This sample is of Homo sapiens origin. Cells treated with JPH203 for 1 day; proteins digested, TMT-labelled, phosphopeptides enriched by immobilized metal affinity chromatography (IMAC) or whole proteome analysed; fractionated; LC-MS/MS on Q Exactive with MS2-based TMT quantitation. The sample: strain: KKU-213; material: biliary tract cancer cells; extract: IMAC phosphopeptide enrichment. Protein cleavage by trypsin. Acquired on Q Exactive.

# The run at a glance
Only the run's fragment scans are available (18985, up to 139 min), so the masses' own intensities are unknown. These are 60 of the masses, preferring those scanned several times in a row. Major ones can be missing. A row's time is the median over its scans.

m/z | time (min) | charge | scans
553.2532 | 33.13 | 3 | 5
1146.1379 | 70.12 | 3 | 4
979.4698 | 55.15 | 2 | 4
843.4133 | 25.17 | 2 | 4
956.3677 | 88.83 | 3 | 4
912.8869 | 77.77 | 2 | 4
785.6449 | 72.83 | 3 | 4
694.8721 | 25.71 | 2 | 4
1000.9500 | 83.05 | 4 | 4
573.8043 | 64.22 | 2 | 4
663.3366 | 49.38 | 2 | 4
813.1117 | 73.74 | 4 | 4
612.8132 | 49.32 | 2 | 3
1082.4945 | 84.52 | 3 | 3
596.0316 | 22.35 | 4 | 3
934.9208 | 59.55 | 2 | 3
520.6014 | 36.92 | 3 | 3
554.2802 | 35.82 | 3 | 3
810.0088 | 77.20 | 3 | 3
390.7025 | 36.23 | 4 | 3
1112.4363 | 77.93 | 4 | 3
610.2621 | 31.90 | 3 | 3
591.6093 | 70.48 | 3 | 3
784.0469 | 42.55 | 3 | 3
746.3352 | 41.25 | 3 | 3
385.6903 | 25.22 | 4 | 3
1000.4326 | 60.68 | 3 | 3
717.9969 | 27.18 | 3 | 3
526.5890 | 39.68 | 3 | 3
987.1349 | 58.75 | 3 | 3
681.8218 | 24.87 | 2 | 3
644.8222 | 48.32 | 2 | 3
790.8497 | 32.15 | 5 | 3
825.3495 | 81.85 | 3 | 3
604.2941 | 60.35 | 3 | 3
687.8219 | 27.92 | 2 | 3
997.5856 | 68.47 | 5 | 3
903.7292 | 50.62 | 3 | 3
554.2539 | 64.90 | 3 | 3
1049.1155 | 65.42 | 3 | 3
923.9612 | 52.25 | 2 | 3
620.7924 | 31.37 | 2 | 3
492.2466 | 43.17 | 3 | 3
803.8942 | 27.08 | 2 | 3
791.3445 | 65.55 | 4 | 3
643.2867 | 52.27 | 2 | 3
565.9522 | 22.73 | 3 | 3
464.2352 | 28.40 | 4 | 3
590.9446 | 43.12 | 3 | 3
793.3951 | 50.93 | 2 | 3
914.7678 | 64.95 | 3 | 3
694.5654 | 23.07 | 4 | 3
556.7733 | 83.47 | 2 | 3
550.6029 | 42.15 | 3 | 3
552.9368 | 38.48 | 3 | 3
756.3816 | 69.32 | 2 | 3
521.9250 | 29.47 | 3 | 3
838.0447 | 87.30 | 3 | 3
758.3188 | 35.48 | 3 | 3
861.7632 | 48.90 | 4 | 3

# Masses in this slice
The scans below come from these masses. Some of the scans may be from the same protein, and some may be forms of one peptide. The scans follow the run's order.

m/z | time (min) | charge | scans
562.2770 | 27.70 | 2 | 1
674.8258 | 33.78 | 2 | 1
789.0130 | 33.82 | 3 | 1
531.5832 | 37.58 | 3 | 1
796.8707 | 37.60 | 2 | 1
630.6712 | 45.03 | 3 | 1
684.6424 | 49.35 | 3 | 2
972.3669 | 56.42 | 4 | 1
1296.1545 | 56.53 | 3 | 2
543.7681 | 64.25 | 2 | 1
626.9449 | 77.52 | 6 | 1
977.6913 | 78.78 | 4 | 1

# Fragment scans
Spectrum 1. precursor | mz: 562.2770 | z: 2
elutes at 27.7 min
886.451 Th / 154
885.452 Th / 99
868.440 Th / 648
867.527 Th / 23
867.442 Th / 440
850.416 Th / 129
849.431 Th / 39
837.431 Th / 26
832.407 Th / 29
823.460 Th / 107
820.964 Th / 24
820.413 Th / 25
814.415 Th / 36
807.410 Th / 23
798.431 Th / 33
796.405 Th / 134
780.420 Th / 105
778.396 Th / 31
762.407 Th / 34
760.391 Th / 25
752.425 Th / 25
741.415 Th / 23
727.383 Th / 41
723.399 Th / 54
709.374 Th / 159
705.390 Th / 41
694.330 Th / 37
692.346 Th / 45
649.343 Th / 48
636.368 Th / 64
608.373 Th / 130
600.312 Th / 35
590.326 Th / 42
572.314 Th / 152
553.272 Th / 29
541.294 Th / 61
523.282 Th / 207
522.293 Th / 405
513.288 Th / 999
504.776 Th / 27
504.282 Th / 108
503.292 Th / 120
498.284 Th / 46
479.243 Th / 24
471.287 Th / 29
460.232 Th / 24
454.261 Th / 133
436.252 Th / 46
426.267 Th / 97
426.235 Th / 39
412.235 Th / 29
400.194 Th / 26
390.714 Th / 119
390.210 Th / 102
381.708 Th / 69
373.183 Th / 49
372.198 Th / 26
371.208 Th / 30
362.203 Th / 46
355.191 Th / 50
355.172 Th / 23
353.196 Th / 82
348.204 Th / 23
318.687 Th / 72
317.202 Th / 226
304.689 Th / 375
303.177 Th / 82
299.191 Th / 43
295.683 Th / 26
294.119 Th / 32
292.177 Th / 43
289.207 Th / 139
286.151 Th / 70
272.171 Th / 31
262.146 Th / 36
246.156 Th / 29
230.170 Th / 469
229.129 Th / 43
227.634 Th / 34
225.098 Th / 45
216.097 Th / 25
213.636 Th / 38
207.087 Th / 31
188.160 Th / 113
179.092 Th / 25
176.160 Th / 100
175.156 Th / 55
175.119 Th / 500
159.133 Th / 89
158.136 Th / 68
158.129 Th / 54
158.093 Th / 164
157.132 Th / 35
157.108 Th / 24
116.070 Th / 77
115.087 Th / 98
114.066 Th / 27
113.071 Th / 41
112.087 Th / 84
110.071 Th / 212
Peptide call: [TMT6plex]-SHS[Phospho]LSGAR
ID confidence: 99%
Runners-up: none close
Assigned peaks:
  175.119 y1+
  246.156 y2+
  303.177 y3+
  390.210 y4+
  503.292 y5+
  317.202 b1+
  454.261 b2+
  157.108 y1-H2O+
  158.093 y1-NH3+
  229.129 y2-NH3+
  286.151 y3-NH3+
  372.198 y4-H2O+
  373.183 y4-NH3+
  572.314 y6-H3PO4+
  709.374 y7-H3PO4+
  355.191 y7-H3PO4++
  436.252 b2-H2O+
  523.282 b3-H3PO4+
  636.368 b4-H3PO4+
  318.687 b4-H3PO4++
  723.399 b5-H3PO4+
  362.203 b5-H3PO4++
  780.420 b6-H3PO4+
  390.714 b6-H3PO4++
  426.235 b7-H3PO4++
  289.207 a1+
  426.267 a2+
  513.288 p-H3PO4++
  553.272 p-H2O++
  216.097 internal SGA
  110.071 immonium H
  112.087 immonium R-NH3
  230.170 whole tag

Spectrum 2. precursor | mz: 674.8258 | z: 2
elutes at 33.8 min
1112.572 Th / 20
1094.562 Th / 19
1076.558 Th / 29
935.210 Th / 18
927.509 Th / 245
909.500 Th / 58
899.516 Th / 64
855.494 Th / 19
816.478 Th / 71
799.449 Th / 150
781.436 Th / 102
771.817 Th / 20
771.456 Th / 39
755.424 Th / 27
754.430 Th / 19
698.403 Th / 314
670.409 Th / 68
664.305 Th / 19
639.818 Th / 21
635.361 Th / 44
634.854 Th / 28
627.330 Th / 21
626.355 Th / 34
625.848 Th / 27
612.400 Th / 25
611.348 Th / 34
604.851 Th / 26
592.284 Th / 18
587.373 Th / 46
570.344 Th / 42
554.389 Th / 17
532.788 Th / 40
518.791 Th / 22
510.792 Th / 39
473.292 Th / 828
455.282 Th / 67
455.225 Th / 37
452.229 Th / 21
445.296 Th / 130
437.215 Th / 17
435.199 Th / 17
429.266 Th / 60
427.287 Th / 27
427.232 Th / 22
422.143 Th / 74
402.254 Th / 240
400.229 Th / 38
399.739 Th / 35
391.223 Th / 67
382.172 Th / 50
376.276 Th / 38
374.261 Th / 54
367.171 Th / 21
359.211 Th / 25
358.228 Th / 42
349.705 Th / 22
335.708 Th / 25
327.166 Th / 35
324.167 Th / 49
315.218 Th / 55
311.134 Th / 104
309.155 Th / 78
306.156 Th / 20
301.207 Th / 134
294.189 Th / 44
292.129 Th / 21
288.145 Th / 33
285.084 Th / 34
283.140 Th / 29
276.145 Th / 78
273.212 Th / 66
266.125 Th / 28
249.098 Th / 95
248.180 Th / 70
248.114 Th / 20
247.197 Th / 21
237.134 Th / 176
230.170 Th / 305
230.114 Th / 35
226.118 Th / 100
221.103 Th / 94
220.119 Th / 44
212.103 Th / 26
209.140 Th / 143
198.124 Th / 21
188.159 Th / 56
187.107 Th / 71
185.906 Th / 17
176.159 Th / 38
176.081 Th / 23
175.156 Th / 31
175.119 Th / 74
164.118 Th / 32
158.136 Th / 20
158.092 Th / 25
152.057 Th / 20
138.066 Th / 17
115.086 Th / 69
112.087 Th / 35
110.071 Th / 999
Peptide call: [TMT6plex]-ATAPQTQHVS[Phospho]
ID confidence: 99%
Runners-up: none close
Assigned peaks:
  285.084 y2+
  422.143 y3+
  301.207 b1+
  402.254 b2+
  473.292 b3+
  570.344 b4+
  698.403 b5+
  799.449 b6+
  927.509 b7+
  532.788 b8++
  187.107 y2-H3PO4+
  324.167 y3-H3PO4+
  452.229 y4-H3PO4+
  455.282 b3-H2O+
  781.436 b6-H2O+
  909.500 b7-H2O+
  273.212 a1+
  374.261 a2+
  445.296 a3+
  670.409 a5+
  771.456 a6+
  899.516 a7+
  198.124 internal PQ-CO
  209.140 internal HV-CO
  212.103 internal QT-H2O
  226.118 internal PQ
  230.114 internal QT
  237.134 internal HV
  266.125 internal QH
  309.155 internal PQT-H2O
  327.166 internal PQT
  367.171 internal TQH
  455.225 internal PQTQ
  592.284 internal PQTQH
  110.071 immonium H
  230.170 whole tag

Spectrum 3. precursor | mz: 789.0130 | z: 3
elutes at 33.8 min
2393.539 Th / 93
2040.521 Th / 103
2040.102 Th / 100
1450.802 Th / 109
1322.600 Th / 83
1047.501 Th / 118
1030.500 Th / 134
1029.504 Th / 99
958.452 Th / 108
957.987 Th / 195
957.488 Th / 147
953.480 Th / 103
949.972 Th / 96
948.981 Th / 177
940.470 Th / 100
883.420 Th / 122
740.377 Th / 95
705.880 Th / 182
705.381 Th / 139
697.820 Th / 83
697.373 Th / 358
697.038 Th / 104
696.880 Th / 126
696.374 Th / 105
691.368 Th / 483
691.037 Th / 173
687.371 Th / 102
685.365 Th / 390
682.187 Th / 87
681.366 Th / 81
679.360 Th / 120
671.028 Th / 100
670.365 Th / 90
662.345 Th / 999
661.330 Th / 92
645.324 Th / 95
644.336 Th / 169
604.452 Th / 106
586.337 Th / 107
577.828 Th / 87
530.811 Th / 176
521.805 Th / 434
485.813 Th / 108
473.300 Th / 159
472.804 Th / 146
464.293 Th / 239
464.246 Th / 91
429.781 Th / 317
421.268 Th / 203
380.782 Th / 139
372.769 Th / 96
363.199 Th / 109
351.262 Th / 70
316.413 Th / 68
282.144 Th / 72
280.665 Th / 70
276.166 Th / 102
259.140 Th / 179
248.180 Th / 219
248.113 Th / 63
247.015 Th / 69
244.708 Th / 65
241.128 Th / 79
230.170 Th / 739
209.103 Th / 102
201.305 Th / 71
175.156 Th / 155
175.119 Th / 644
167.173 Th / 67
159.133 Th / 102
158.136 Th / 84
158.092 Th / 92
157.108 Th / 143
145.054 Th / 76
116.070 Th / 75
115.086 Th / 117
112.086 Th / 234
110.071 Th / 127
Peptide call: [TMT6plex]-K[TMT6plex]RDSDAGS[Phospho]S[Phospho]T[Phospho]PTTSTR
ID confidence: 35%
Runners-up: [TMT6plex]-K[TMT6plex]RDS[Phospho]DAGS[Phospho]ST[Phospho]PTTSTR, 30%; [TMT6plex]-K[TMT6plex]RDS[Phospho]DAGSS[Phospho]T[Phospho]PTTSTR, 20%; [TMT6plex]-K[TMT6plex]RDS[Phospho]DAGS[Phospho]S[Phospho]TPTTSTR, 5%
Assigned peaks (top candidate):
  175.119 y1+
  276.166 y2+
  363.199 y3+
  464.246 y4+
  662.345 y6+
  429.781 b3++
  473.300 b4++
  530.811 b5++
  157.108 y1-H2O+
  158.092 y1-NH3+
  259.140 y2-NH3+
  644.336 y6-H2O+
  645.324 y6-NH3+
  421.268 b3-NH3++
  464.293 b4-H2O++
  521.805 b5-H2O++
  112.086 immonium R-NH3
  230.170 whole tag

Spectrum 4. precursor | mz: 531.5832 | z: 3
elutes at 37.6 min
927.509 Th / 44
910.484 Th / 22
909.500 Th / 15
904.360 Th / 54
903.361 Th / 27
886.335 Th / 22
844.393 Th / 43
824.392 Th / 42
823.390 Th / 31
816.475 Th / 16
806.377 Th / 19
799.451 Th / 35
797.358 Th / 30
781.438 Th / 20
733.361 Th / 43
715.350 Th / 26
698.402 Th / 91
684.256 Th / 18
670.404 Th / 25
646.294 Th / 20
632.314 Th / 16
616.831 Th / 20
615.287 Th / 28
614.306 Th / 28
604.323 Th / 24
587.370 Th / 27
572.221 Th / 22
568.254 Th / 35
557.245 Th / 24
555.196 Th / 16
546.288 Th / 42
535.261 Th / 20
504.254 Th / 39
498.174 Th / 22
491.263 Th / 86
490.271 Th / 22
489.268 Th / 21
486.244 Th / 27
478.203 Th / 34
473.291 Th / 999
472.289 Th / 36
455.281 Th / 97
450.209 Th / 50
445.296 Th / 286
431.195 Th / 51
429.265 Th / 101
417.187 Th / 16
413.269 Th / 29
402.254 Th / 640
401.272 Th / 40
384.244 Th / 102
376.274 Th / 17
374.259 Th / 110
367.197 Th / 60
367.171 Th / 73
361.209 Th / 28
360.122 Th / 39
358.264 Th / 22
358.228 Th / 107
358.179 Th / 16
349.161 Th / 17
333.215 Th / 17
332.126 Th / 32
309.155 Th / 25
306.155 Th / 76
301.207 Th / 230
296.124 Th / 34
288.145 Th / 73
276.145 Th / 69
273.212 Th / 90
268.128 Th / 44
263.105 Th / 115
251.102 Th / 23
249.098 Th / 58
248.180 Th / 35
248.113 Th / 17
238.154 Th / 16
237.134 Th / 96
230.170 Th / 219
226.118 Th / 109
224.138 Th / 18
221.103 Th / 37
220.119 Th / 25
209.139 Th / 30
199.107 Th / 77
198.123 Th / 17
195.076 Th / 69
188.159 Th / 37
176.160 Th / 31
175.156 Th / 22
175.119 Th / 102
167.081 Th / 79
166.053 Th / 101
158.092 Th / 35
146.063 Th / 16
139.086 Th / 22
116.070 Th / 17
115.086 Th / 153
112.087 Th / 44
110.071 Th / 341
Relative to scan 2, the neutral mass is about 244.09 Da heavier. The peaks in common include scan 2's b1+, b2+, b3+, b5+, b6+ and b7+.
Peptide call: [TMT6plex]-ATAPQTQHVS[Phospho]PM[Oxidation]
ID confidence: 99%
Runners-up: none close
Assigned peaks:
  166.053 y1+
  263.105 y2+
  301.207 b1+
  402.254 b2+
  473.291 b3+
  698.402 b5+
  799.451 b6+
  927.509 b7+
  199.107 y2-CH4SO+
  332.126 y3-H3PO4+
  431.195 y4-H3PO4+
  568.254 y5-H3PO4+
  797.358 y7-H3PO4+
  384.244 b2-H2O+
  455.281 b3-H2O+
  781.438 b6-H2O+
  909.500 b7-H2O+
  910.484 b7-NH3+
  616.831 b10-H3PO4++
  273.212 a1+
  374.259 a2+
  445.296 a3+
  670.404 a5+
  198.123 internal PQ-CO
  209.139 internal HV-CO
  226.118 internal PQ
  237.134 internal HV
  349.161 internal TQH-H2O
  367.171 internal TQH
  110.071 immonium H
  230.170 whole tag

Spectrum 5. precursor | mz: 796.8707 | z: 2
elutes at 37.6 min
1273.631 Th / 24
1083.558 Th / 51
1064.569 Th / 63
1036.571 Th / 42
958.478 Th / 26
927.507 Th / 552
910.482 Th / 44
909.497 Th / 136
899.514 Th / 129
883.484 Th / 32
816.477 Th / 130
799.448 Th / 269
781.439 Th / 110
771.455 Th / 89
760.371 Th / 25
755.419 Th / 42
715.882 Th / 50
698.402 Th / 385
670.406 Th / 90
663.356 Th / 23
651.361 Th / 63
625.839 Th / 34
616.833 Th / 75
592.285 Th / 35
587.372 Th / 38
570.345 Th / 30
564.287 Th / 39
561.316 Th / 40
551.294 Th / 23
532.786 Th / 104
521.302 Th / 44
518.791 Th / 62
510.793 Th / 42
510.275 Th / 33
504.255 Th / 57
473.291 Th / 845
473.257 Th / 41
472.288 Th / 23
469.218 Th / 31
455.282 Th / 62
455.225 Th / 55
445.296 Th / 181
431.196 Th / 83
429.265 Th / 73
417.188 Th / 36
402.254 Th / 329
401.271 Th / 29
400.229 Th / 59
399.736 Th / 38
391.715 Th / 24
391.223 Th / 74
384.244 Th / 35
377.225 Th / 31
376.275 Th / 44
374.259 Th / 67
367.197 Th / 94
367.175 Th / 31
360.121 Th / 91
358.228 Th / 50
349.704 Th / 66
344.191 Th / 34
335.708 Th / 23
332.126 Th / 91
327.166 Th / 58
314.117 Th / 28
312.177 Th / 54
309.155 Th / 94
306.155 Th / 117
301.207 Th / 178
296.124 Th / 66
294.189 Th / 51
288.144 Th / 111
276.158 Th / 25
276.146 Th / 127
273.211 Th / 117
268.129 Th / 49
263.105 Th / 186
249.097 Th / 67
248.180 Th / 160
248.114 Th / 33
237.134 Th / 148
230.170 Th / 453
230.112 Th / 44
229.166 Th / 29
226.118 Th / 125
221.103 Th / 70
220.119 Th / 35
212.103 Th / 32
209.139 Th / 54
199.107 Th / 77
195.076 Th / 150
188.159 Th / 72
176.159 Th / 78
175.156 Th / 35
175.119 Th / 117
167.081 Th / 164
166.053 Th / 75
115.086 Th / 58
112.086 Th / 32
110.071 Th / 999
The same neutral mass as scan 4, at another charge and at about the same time. Recurring here: that scan's b1+, b2+, b3+, b5+, b6+, b7+, y1+ and y2+.
Peptide call: [TMT6plex]-ATAPQTQHVS[Phospho]PM[Oxidation]
ID confidence: 98%
Runners-up: none close
Assigned peaks:
  166.053 y1+
  263.105 y2+
  301.207 b1+
  402.254 b2+
  473.291 b3+
  570.345 b4+
  698.402 b5+
  799.448 b6+
  927.507 b7+
  1064.569 b8+
  532.786 b8++
  199.107 y2-CH4SO+
  332.126 y3-H3PO4+
  431.196 y4-H3PO4+
  384.244 b2-H2O+
  455.282 b3-H2O+
  781.439 b6-H2O+
  909.497 b7-H2O+
  910.482 b7-NH3+
  616.833 b10-H3PO4++
  273.211 a1+
  374.259 a2+
  445.296 a3+
  670.406 a5+
  771.455 a6+
  899.514 a7+
  1036.571 a8+
  209.139 internal HV-CO
  212.103 internal QT-H2O
  226.118 internal PQ
  230.112 internal QT
  237.134 internal HV
  309.155 internal PQT-H2O
  327.166 internal PQT
  455.225 internal PQTQ
  592.285 internal PQTQH
  110.071 immonium H
  230.170 whole tag

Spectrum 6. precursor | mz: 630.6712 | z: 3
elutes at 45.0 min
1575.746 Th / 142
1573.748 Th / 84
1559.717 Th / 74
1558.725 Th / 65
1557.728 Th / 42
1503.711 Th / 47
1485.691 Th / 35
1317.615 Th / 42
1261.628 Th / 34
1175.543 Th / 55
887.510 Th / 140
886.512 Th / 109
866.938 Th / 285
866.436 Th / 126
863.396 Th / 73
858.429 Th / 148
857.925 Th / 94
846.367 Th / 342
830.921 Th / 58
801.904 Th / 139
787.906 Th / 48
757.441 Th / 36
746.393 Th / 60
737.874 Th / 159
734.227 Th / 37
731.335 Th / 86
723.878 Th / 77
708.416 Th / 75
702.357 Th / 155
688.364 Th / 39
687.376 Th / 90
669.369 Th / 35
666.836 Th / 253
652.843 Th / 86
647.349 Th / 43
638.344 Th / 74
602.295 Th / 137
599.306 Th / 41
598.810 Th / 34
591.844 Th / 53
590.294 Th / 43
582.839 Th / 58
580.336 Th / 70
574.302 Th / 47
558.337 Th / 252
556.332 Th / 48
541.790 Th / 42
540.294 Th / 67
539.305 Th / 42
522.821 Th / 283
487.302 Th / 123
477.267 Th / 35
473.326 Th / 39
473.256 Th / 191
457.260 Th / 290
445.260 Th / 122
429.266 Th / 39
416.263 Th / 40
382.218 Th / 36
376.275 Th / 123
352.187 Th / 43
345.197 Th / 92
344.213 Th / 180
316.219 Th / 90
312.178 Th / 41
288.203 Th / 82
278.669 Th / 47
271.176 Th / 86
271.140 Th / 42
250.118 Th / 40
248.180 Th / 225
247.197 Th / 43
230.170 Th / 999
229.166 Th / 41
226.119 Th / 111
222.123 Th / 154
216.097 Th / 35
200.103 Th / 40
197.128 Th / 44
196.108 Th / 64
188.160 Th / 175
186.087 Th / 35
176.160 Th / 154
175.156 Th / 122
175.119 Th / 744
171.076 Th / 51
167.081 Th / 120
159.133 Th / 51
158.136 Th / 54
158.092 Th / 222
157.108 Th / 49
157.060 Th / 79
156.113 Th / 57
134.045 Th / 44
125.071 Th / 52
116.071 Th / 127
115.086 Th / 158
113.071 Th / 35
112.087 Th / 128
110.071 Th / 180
Peptide call: [TMT6plex]-NEEEDK[TMT6plex]EAAQLR
ID confidence: 99%
Runners-up: none close
Assigned peaks:
  175.119 y1+
  288.203 y2+
  416.263 y3+
  487.302 y4+
  558.337 y5+
  687.376 y6+
  522.821 y7++
  580.336 y8++
  344.213 b1+
  473.256 b2+
  602.295 b3+
  731.335 b4+
  846.367 b5+
  666.836 b7++
  702.357 b8++
  737.874 b9++
  801.904 b10++
  157.108 y1-H2O+
  158.092 y1-NH3+
  271.176 y2-NH3+
  669.369 y6-H2O+
  316.219 a1+
  445.260 a2+
  574.302 a3+
  271.140 internal AAQ
  112.087 immonium R-NH3
  230.170 whole tag

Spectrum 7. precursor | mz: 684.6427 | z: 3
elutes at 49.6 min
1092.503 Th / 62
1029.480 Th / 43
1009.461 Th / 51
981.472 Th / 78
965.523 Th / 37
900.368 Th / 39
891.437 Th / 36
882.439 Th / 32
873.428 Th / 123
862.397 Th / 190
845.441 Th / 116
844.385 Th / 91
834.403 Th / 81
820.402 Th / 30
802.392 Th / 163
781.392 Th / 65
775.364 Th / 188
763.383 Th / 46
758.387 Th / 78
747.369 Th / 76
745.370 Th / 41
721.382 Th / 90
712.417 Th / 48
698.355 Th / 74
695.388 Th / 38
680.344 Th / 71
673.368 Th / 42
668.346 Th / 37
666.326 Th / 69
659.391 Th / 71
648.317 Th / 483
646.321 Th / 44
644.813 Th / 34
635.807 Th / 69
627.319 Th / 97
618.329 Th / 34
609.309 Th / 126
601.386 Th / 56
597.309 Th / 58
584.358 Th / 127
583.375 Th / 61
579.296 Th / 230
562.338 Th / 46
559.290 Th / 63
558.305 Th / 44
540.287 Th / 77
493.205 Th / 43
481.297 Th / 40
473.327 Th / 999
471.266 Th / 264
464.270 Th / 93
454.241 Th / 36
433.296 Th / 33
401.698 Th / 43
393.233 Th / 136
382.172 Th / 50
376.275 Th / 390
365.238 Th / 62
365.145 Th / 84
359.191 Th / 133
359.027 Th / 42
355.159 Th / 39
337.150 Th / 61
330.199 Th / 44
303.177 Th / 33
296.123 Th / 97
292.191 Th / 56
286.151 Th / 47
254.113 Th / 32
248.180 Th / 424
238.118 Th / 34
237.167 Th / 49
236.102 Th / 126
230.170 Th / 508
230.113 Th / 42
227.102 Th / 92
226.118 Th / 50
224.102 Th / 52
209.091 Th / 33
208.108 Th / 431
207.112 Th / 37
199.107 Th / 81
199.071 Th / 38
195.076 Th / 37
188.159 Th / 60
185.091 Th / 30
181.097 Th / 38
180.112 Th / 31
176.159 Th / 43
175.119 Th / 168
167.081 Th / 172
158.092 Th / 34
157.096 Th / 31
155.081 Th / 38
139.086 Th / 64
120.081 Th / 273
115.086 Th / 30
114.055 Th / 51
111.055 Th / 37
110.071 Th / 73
Peptide call: [TMT6plex]-YADSPGAS[Phospho]S[Phospho]PEQPK[TMT6plex]
ID confidence: 60%
Runners-up: [TMT6plex]-YADS[Phospho]PGASS[Phospho]PEQPK[TMT6plex], 30%; [TMT6plex]-YADS[Phospho]PGAS[Phospho]SPEQPK[TMT6plex], 5%
Assigned peaks (top candidate):
  376.275 y1+
  473.327 y2+
  237.167 y2++
  601.386 y3+
  393.233 b1+
  464.270 b2+
  579.296 b3+
  666.326 b4+
  763.383 b5+
  820.402 b6+
  891.437 b7+
  583.375 y3-H2O+
  584.358 y3-NH3+
  712.417 y4-H2O+
  644.813 y10-H3PO4++
  648.317 b4-H2O+
  745.370 b5-H2O+
  802.392 b6-H2O+
  873.428 b7-H2O+
  365.238 a1+
  226.118 internal PGA
  337.150 internal PEQ-H2O
  355.159 internal PEQ
  230.170 whole tag

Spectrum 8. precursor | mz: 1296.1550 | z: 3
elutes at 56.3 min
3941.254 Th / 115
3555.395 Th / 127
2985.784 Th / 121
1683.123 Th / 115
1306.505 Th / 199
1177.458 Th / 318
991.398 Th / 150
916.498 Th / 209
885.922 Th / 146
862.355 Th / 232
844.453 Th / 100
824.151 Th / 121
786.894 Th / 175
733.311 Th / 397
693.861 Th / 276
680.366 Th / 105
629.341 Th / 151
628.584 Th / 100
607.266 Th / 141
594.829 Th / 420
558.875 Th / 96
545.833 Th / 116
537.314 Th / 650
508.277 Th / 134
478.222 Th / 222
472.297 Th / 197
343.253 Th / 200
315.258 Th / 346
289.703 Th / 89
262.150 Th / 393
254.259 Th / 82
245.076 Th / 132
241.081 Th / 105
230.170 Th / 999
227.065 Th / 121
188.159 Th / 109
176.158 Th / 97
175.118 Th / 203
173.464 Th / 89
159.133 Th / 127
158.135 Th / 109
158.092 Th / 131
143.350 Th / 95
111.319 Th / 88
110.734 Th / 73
Peptide call: [TMT6plex]-IEK[TMT6plex]EDDS[Phospho]EGEES[Phospho]EEEEEGEEEGS[Phospho]ESESR
ID confidence: 98%
Runners-up: none close
Assigned peaks:
  175.118 y1+
  262.150 y2+
  478.222 y4+
  607.266 y5+
  343.253 b1+
  472.297 b2+
  537.314 b5++
  594.829 b6++
  1177.458 b15++
  1306.505 b17++
  158.092 y1-NH3+
  733.311 y7-H3PO4+
  862.355 y8-H3PO4+
  991.398 y9-H3PO4+
  629.341 b7-H3PO4++
  693.861 b8-H3PO4++
  786.894 b10-H3PO4++
  315.258 a1+
  227.065 internal ED-H2O
  245.076 internal ED
  230.170 whole tag

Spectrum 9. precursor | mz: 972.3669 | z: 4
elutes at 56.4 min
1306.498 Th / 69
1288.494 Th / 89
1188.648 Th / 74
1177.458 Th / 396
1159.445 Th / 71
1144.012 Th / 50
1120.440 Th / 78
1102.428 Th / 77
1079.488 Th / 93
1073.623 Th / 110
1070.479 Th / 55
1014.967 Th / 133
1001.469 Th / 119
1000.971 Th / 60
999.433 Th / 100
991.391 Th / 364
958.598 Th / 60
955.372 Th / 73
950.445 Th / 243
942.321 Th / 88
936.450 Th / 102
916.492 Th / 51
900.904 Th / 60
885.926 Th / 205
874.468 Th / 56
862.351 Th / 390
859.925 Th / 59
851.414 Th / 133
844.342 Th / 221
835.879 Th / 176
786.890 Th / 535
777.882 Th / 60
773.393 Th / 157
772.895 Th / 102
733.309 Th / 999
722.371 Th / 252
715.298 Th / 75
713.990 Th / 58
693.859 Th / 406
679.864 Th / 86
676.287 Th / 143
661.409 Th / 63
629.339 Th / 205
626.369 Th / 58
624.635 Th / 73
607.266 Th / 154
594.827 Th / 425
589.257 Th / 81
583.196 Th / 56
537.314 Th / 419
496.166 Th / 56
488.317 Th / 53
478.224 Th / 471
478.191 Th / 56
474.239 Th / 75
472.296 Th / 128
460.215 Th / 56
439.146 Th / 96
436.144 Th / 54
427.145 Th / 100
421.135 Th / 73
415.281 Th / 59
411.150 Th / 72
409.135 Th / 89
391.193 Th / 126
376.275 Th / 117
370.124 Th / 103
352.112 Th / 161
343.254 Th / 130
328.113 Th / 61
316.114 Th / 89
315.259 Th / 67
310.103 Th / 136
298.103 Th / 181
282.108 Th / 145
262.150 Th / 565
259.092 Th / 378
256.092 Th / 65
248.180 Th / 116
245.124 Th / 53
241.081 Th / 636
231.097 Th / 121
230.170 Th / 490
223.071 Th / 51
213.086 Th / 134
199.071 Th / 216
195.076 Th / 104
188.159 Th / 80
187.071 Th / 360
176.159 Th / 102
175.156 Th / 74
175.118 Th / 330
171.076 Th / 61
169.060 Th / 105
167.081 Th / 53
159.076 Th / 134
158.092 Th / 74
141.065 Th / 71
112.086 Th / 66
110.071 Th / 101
The same neutral mass as scan 8, at another charge and at about the same time. Recurring here: scan 8's b5++, b6++, b15++, b17++, y1+, y2+, y4+ and y5+.
Peptide call: [TMT6plex]-IEK[TMT6plex]EDDS[Phospho]EGEES[Phospho]EEEEEGEEEGS[Phospho]ESESR
ID confidence: 98%
Runners-up: none close
Assigned peaks:
  175.118 y1+
  262.150 y2+
  391.193 y3+
  478.224 y4+
  607.266 y5+
  343.254 b1+
  472.296 b2+
  415.281 b3++
  958.598 b4+
  1073.623 b5+
  537.314 b5++
  1188.648 b6+
  594.827 b6++
  835.879 b10++
  1177.458 b15++
  1306.498 b17++
  158.092 y1-NH3+
  245.124 y2-NH3+
  460.215 y4-H2O+
  589.257 y5-H2O+
  676.287 y6-H3PO4+
  733.309 y7-H3PO4+
  862.351 y8-H3PO4+
  942.321 y8-H2O+
  991.391 y9-H3PO4+
  1120.440 y10-H3PO4+
  629.339 b7-H3PO4++
  693.859 b8-H3PO4++
  722.371 b9-H3PO4++
  786.890 b10-H3PO4++
  851.414 b11-H3PO4++
  999.433 b13-H3PO4++
  315.259 a1+
  159.076 internal EG-CO
  169.060 internal EG-H2O
  187.071 internal EG
  231.097 internal EE-CO
  241.081 internal EE-H2O
  259.092 internal EE
  298.103 internal EGE-H2O
  316.114 internal EGE
  112.086 immonium R-NH3
  230.170 whole tag

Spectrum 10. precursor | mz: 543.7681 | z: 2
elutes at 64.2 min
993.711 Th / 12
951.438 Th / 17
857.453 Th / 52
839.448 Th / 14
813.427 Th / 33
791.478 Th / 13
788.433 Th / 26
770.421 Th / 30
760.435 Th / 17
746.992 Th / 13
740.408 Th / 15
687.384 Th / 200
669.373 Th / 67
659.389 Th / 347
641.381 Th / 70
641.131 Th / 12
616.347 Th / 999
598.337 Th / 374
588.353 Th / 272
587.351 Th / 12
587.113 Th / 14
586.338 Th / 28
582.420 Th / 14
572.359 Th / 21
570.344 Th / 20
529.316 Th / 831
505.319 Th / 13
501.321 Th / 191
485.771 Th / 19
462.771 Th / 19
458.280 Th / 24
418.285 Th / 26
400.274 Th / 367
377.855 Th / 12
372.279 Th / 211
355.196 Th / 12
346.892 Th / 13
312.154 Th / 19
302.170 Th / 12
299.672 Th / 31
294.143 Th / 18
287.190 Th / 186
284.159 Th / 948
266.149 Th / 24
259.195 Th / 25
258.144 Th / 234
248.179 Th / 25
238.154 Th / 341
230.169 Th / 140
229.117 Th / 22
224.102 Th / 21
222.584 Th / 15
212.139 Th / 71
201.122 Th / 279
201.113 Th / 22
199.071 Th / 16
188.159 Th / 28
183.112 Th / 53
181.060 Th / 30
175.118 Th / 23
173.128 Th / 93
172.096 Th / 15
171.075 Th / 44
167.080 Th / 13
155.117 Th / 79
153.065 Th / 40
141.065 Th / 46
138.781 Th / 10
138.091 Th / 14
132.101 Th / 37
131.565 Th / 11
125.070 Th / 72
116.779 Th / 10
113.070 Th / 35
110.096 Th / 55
Peptide call: [TMT6plex]-GLESATS[Phospho]L
ID confidence: 98%
Runners-up: none close
Assigned peaks:
  132.101 y1+
  287.190 b1+
  400.274 b2+
  529.316 b3+
  616.347 b4+
  687.384 b5+
  788.433 b6+
  201.122 y2-H3PO4+
  302.170 y3-H3PO4+
  598.337 b4-H2O+
  669.373 b5-H2O+
  770.421 b6-H2O+
  857.453 b7-H3PO4+
  259.195 a1+
  372.279 a2+
  501.321 a3+
  588.353 a4+
  659.389 a5+
  760.435 a6+
  230.169 whole tag

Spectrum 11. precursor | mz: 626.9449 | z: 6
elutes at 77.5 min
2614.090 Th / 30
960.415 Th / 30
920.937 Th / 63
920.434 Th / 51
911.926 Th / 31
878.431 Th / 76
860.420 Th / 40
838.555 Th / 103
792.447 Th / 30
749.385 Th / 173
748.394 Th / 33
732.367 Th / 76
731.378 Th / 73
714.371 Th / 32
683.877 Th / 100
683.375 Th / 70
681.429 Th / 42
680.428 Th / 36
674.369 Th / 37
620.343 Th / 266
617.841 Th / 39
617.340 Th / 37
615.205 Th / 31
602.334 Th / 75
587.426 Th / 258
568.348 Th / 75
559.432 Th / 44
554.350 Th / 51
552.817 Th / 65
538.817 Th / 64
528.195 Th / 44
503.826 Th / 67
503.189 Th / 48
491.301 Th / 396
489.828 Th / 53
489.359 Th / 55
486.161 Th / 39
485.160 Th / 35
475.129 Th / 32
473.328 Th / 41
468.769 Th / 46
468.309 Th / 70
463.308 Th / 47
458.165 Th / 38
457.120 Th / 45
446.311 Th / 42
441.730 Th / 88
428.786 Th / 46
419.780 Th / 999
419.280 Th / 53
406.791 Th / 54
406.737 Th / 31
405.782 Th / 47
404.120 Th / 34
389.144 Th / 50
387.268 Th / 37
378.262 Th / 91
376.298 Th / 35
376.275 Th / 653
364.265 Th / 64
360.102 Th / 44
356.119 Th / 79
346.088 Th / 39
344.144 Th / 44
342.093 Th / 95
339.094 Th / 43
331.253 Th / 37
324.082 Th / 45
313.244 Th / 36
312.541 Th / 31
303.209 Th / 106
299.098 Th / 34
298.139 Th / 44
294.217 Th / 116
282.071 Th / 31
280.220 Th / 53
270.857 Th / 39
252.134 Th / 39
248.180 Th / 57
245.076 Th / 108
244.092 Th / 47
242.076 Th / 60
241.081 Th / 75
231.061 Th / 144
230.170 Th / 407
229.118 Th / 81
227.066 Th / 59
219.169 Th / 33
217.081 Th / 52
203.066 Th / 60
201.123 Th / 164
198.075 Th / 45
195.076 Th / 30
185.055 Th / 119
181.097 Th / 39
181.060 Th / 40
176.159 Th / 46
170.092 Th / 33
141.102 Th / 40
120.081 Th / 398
Peptide call: [TMT6plex]-K[TMT6plex]PAT[Phospho]PAEDDEDDDIDLFGS[Phospho]DNEEEDK[TMT6plex]
ID confidence: 99%
Runners-up: none close
Assigned peaks:
  376.275 y1+
  491.301 y2+
  620.343 y3+
  749.385 y4+
  878.431 y5+
  587.426 b1+
  294.217 b1++
  378.262 b3++
  468.769 b4++
  552.817 b6++
  617.340 b7++
  732.367 b9++
  602.334 y3-H2O+
  731.378 y4-H2O+
  860.420 y5-H2O+
  838.555 b4-H3PO4+
  419.780 b4-H3PO4++
  468.309 b5-H3PO4++
  503.826 b6-H3PO4++
  568.348 b7-H3PO4++
  683.375 b9-H3PO4++
  920.434 b13-H3PO4++
  960.415 b13-H2O++
  559.432 a1+
  201.123 internal DI-CO
  203.066 internal DD-CO
  217.081 internal ED-CO
  227.066 internal ED-H2O
  229.118 internal DI
  231.061 internal DD
  244.092 internal NE
  245.076 internal ED
  298.139 internal PAE
  342.093 internal EDD-H2O
  344.144 internal DDI
  346.088 internal DDD
  360.102 internal EDD
  475.129 internal DDED
  528.195 internal PAEDD
  120.081 immonium F
  230.170 whole tag
  617.841 b7++ 13C
  683.877 b9-H3PO4++ 13C
  920.937 b13-H3PO4++ 13C

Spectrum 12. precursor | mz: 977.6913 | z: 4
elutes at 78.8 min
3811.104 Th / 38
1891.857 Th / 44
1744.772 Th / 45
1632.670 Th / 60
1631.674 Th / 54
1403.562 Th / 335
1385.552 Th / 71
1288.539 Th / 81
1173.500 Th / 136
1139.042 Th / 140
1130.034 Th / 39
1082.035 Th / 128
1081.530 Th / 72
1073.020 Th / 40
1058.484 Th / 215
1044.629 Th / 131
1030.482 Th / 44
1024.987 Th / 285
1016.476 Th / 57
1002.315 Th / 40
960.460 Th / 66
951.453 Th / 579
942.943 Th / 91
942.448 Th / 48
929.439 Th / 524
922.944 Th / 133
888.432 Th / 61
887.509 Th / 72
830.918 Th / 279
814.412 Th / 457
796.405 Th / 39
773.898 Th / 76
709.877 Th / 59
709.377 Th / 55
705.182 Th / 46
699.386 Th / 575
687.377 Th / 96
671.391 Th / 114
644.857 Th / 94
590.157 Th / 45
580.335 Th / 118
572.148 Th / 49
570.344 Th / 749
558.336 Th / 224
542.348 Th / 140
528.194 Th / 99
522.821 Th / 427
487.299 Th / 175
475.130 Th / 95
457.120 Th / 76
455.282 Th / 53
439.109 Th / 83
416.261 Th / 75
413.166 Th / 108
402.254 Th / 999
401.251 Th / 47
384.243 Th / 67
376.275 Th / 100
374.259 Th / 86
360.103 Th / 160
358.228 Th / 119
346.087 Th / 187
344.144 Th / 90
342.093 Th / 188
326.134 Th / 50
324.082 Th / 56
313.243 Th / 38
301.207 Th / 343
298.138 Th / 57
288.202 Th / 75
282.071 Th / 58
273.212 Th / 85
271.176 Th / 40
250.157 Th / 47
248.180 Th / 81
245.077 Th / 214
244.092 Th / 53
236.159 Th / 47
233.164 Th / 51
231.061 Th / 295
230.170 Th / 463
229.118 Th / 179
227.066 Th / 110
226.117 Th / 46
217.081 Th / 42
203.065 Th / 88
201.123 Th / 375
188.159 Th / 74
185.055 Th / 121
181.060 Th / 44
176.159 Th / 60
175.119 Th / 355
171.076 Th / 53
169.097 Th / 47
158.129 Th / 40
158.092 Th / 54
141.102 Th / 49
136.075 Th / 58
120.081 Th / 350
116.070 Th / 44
Relative to scan 6, this peptide measures about 2017.74 Da heavier. Recurring here: that scan's y1+, y2+, y3+, y4+, y5+, y6+, y7++ and y8++.
Peptide call: [TMT6plex]-PATPAEDDEDDDIDLFGSDNEEEDK[TMT6plex]EAAQLR
ID confidence: 65%
Runners-up: [TMT6plex]-APTPAEDDEDDDIDLFGSDNEEEDK[TMT6plex]EAAQLR, 15%; [TMT6plex]-PATAPEDDEDDDIDLFGSDNEEEDK[TMT6plex]EAAQLR, 5%
Assigned peaks (top candidate):
  175.119 y1+
  288.202 y2+
  416.261 y3+
  487.299 y4+
  558.336 y5+
  687.377 y6+
  1044.629 y7+
  522.821 y7++
  580.335 y8++
  644.857 y9++
  709.377 y10++
  773.898 y11++
  830.918 y12++
  888.432 y13++
  960.460 y15++
  158.092 y1-NH3+
  271.176 y2-NH3+
  922.944 y14-H2O++
  951.453 y15-H2O++
  1024.987 y16-H2O++
  1081.530 y17-H2O++
  1139.042 y18-H2O++
  298.138 internal PAE
  342.093 internal EDD-H2O
  344.144 internal DDI
  346.087 internal DDD
  360.103 internal EDD
  413.166 internal PAED
  475.130 internal DDED
  528.194 internal PAEDD
  120.081 immonium F
  230.170 whole tag
  709.877 y10++ 13C
  1082.035 y17-H2O++ 13C

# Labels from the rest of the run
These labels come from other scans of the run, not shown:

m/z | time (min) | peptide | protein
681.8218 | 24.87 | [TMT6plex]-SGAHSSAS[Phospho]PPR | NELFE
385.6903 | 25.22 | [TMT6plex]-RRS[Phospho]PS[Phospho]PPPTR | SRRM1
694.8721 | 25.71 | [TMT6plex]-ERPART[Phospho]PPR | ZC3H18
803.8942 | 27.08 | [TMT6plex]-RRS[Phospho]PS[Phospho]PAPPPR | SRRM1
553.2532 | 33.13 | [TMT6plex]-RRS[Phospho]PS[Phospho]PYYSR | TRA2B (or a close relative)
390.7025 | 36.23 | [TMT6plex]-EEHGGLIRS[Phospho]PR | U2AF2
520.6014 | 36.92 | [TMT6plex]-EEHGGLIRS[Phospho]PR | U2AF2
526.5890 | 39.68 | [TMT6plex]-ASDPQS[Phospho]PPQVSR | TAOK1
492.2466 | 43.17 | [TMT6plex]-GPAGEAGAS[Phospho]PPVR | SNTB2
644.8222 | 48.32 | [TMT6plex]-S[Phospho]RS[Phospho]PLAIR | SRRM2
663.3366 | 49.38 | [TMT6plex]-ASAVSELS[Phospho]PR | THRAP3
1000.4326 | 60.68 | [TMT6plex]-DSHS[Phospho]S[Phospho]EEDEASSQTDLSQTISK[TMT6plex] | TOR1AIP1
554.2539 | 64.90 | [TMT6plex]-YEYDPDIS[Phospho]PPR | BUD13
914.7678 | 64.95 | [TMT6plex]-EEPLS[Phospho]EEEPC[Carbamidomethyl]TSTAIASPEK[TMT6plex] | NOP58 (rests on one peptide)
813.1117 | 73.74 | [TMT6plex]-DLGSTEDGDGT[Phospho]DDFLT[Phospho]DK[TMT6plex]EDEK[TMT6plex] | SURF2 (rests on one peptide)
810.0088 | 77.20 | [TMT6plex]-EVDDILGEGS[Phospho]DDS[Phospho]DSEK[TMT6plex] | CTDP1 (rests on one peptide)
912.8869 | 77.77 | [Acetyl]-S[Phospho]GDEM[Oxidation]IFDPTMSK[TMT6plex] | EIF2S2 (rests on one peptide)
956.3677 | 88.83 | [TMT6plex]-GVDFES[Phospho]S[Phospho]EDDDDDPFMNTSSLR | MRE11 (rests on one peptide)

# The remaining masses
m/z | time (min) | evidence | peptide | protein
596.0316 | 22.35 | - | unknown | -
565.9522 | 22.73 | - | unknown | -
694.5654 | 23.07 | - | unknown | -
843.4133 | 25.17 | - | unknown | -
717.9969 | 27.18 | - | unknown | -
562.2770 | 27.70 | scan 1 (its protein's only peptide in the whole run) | [TMT6plex]-SHS[Phospho]LSGAR | TMEM184B (rests on one peptide)
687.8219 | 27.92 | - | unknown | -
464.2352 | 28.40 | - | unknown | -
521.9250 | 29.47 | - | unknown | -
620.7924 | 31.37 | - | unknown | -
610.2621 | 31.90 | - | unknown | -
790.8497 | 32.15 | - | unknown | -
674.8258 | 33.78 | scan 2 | [TMT6plex]-ATAPQTQHVS[Phospho] | EEF1D
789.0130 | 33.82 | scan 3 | [TMT6plex]-K[TMT6plex]RDSDAGS[Phospho]S[Phospho]T[Phospho]PTTSTR (site uncertain) | SMARCA4
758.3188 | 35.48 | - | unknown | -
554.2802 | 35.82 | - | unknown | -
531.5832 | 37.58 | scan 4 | [TMT6plex]-ATAPQTQHVS[Phospho]PM[Oxidation] | EEF1D
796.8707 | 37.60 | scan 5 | [TMT6plex]-ATAPQTQHVS[Phospho]PM[Oxidation] | EEF1D
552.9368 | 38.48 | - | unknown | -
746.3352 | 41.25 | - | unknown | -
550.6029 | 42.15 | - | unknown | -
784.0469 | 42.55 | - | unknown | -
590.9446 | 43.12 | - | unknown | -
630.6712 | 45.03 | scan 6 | [TMT6plex]-NEEEDK[TMT6plex]EAAQLR | EEF1D
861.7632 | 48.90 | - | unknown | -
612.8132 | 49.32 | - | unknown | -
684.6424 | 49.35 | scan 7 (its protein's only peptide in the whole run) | [TMT6plex]-YADSPGAS[Phospho]S[Phospho]PEQPK[TMT6plex] (site uncertain) | ELF1 (rests on one peptide)
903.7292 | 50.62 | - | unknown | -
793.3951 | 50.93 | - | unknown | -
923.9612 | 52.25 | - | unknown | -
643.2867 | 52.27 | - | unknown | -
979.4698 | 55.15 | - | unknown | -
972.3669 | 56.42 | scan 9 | [TMT6plex]-IEK[TMT6plex]EDDS[Phospho]EGEES[Phospho]EEEEEGEEEGS[Phospho]ESESR | SMARCA4
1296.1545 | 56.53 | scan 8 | [TMT6plex]-IEK[TMT6plex]EDDS[Phospho]EGEES[Phospho]EEEEEGEEEGS[Phospho]ESESR | SMARCA4
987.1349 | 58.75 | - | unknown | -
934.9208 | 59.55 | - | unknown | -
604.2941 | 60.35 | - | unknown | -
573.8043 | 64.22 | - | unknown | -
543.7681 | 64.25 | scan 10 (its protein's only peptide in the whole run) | [TMT6plex]-GLESATS[Phospho]L | RNASEH2A (rests on one peptide)
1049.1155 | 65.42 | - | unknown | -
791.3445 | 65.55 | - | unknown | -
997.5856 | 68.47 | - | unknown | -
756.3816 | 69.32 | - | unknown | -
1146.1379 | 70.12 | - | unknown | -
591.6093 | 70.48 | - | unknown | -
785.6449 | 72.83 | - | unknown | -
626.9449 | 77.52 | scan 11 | [TMT6plex]-K[TMT6plex]PAT[Phospho]PAEDDEDDDIDLFGS[Phospho]DNEEEDK[TMT6plex] | EEF1D
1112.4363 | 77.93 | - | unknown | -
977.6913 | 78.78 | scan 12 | [TMT6plex]-PATPAEDDEDDDIDLFGSDNEEEDK[TMT6plex]EAAQLR (uncertain) | EEF1D, if the peptide is right
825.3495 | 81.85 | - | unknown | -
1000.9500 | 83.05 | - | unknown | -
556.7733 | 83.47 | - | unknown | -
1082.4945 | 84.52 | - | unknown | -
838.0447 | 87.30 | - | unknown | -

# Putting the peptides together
- Scans 2, 4, 5, 6 and 11: 4 peptides of Elongation factor 1-delta (EEF1D, P29692). These scans cover residues 124-135 and 144-175 of its 281 residues. Scan 12 may belong here too.
- Scans 3, 8 and 9: 2 peptides of SWI/SNF-related matrix-associated actin-dependent regulator of chromatin subfamily A member 4 (SMARCA4, P51532). These scans cover residues 1414-1429 and 1564-1591 of its 1647 residues.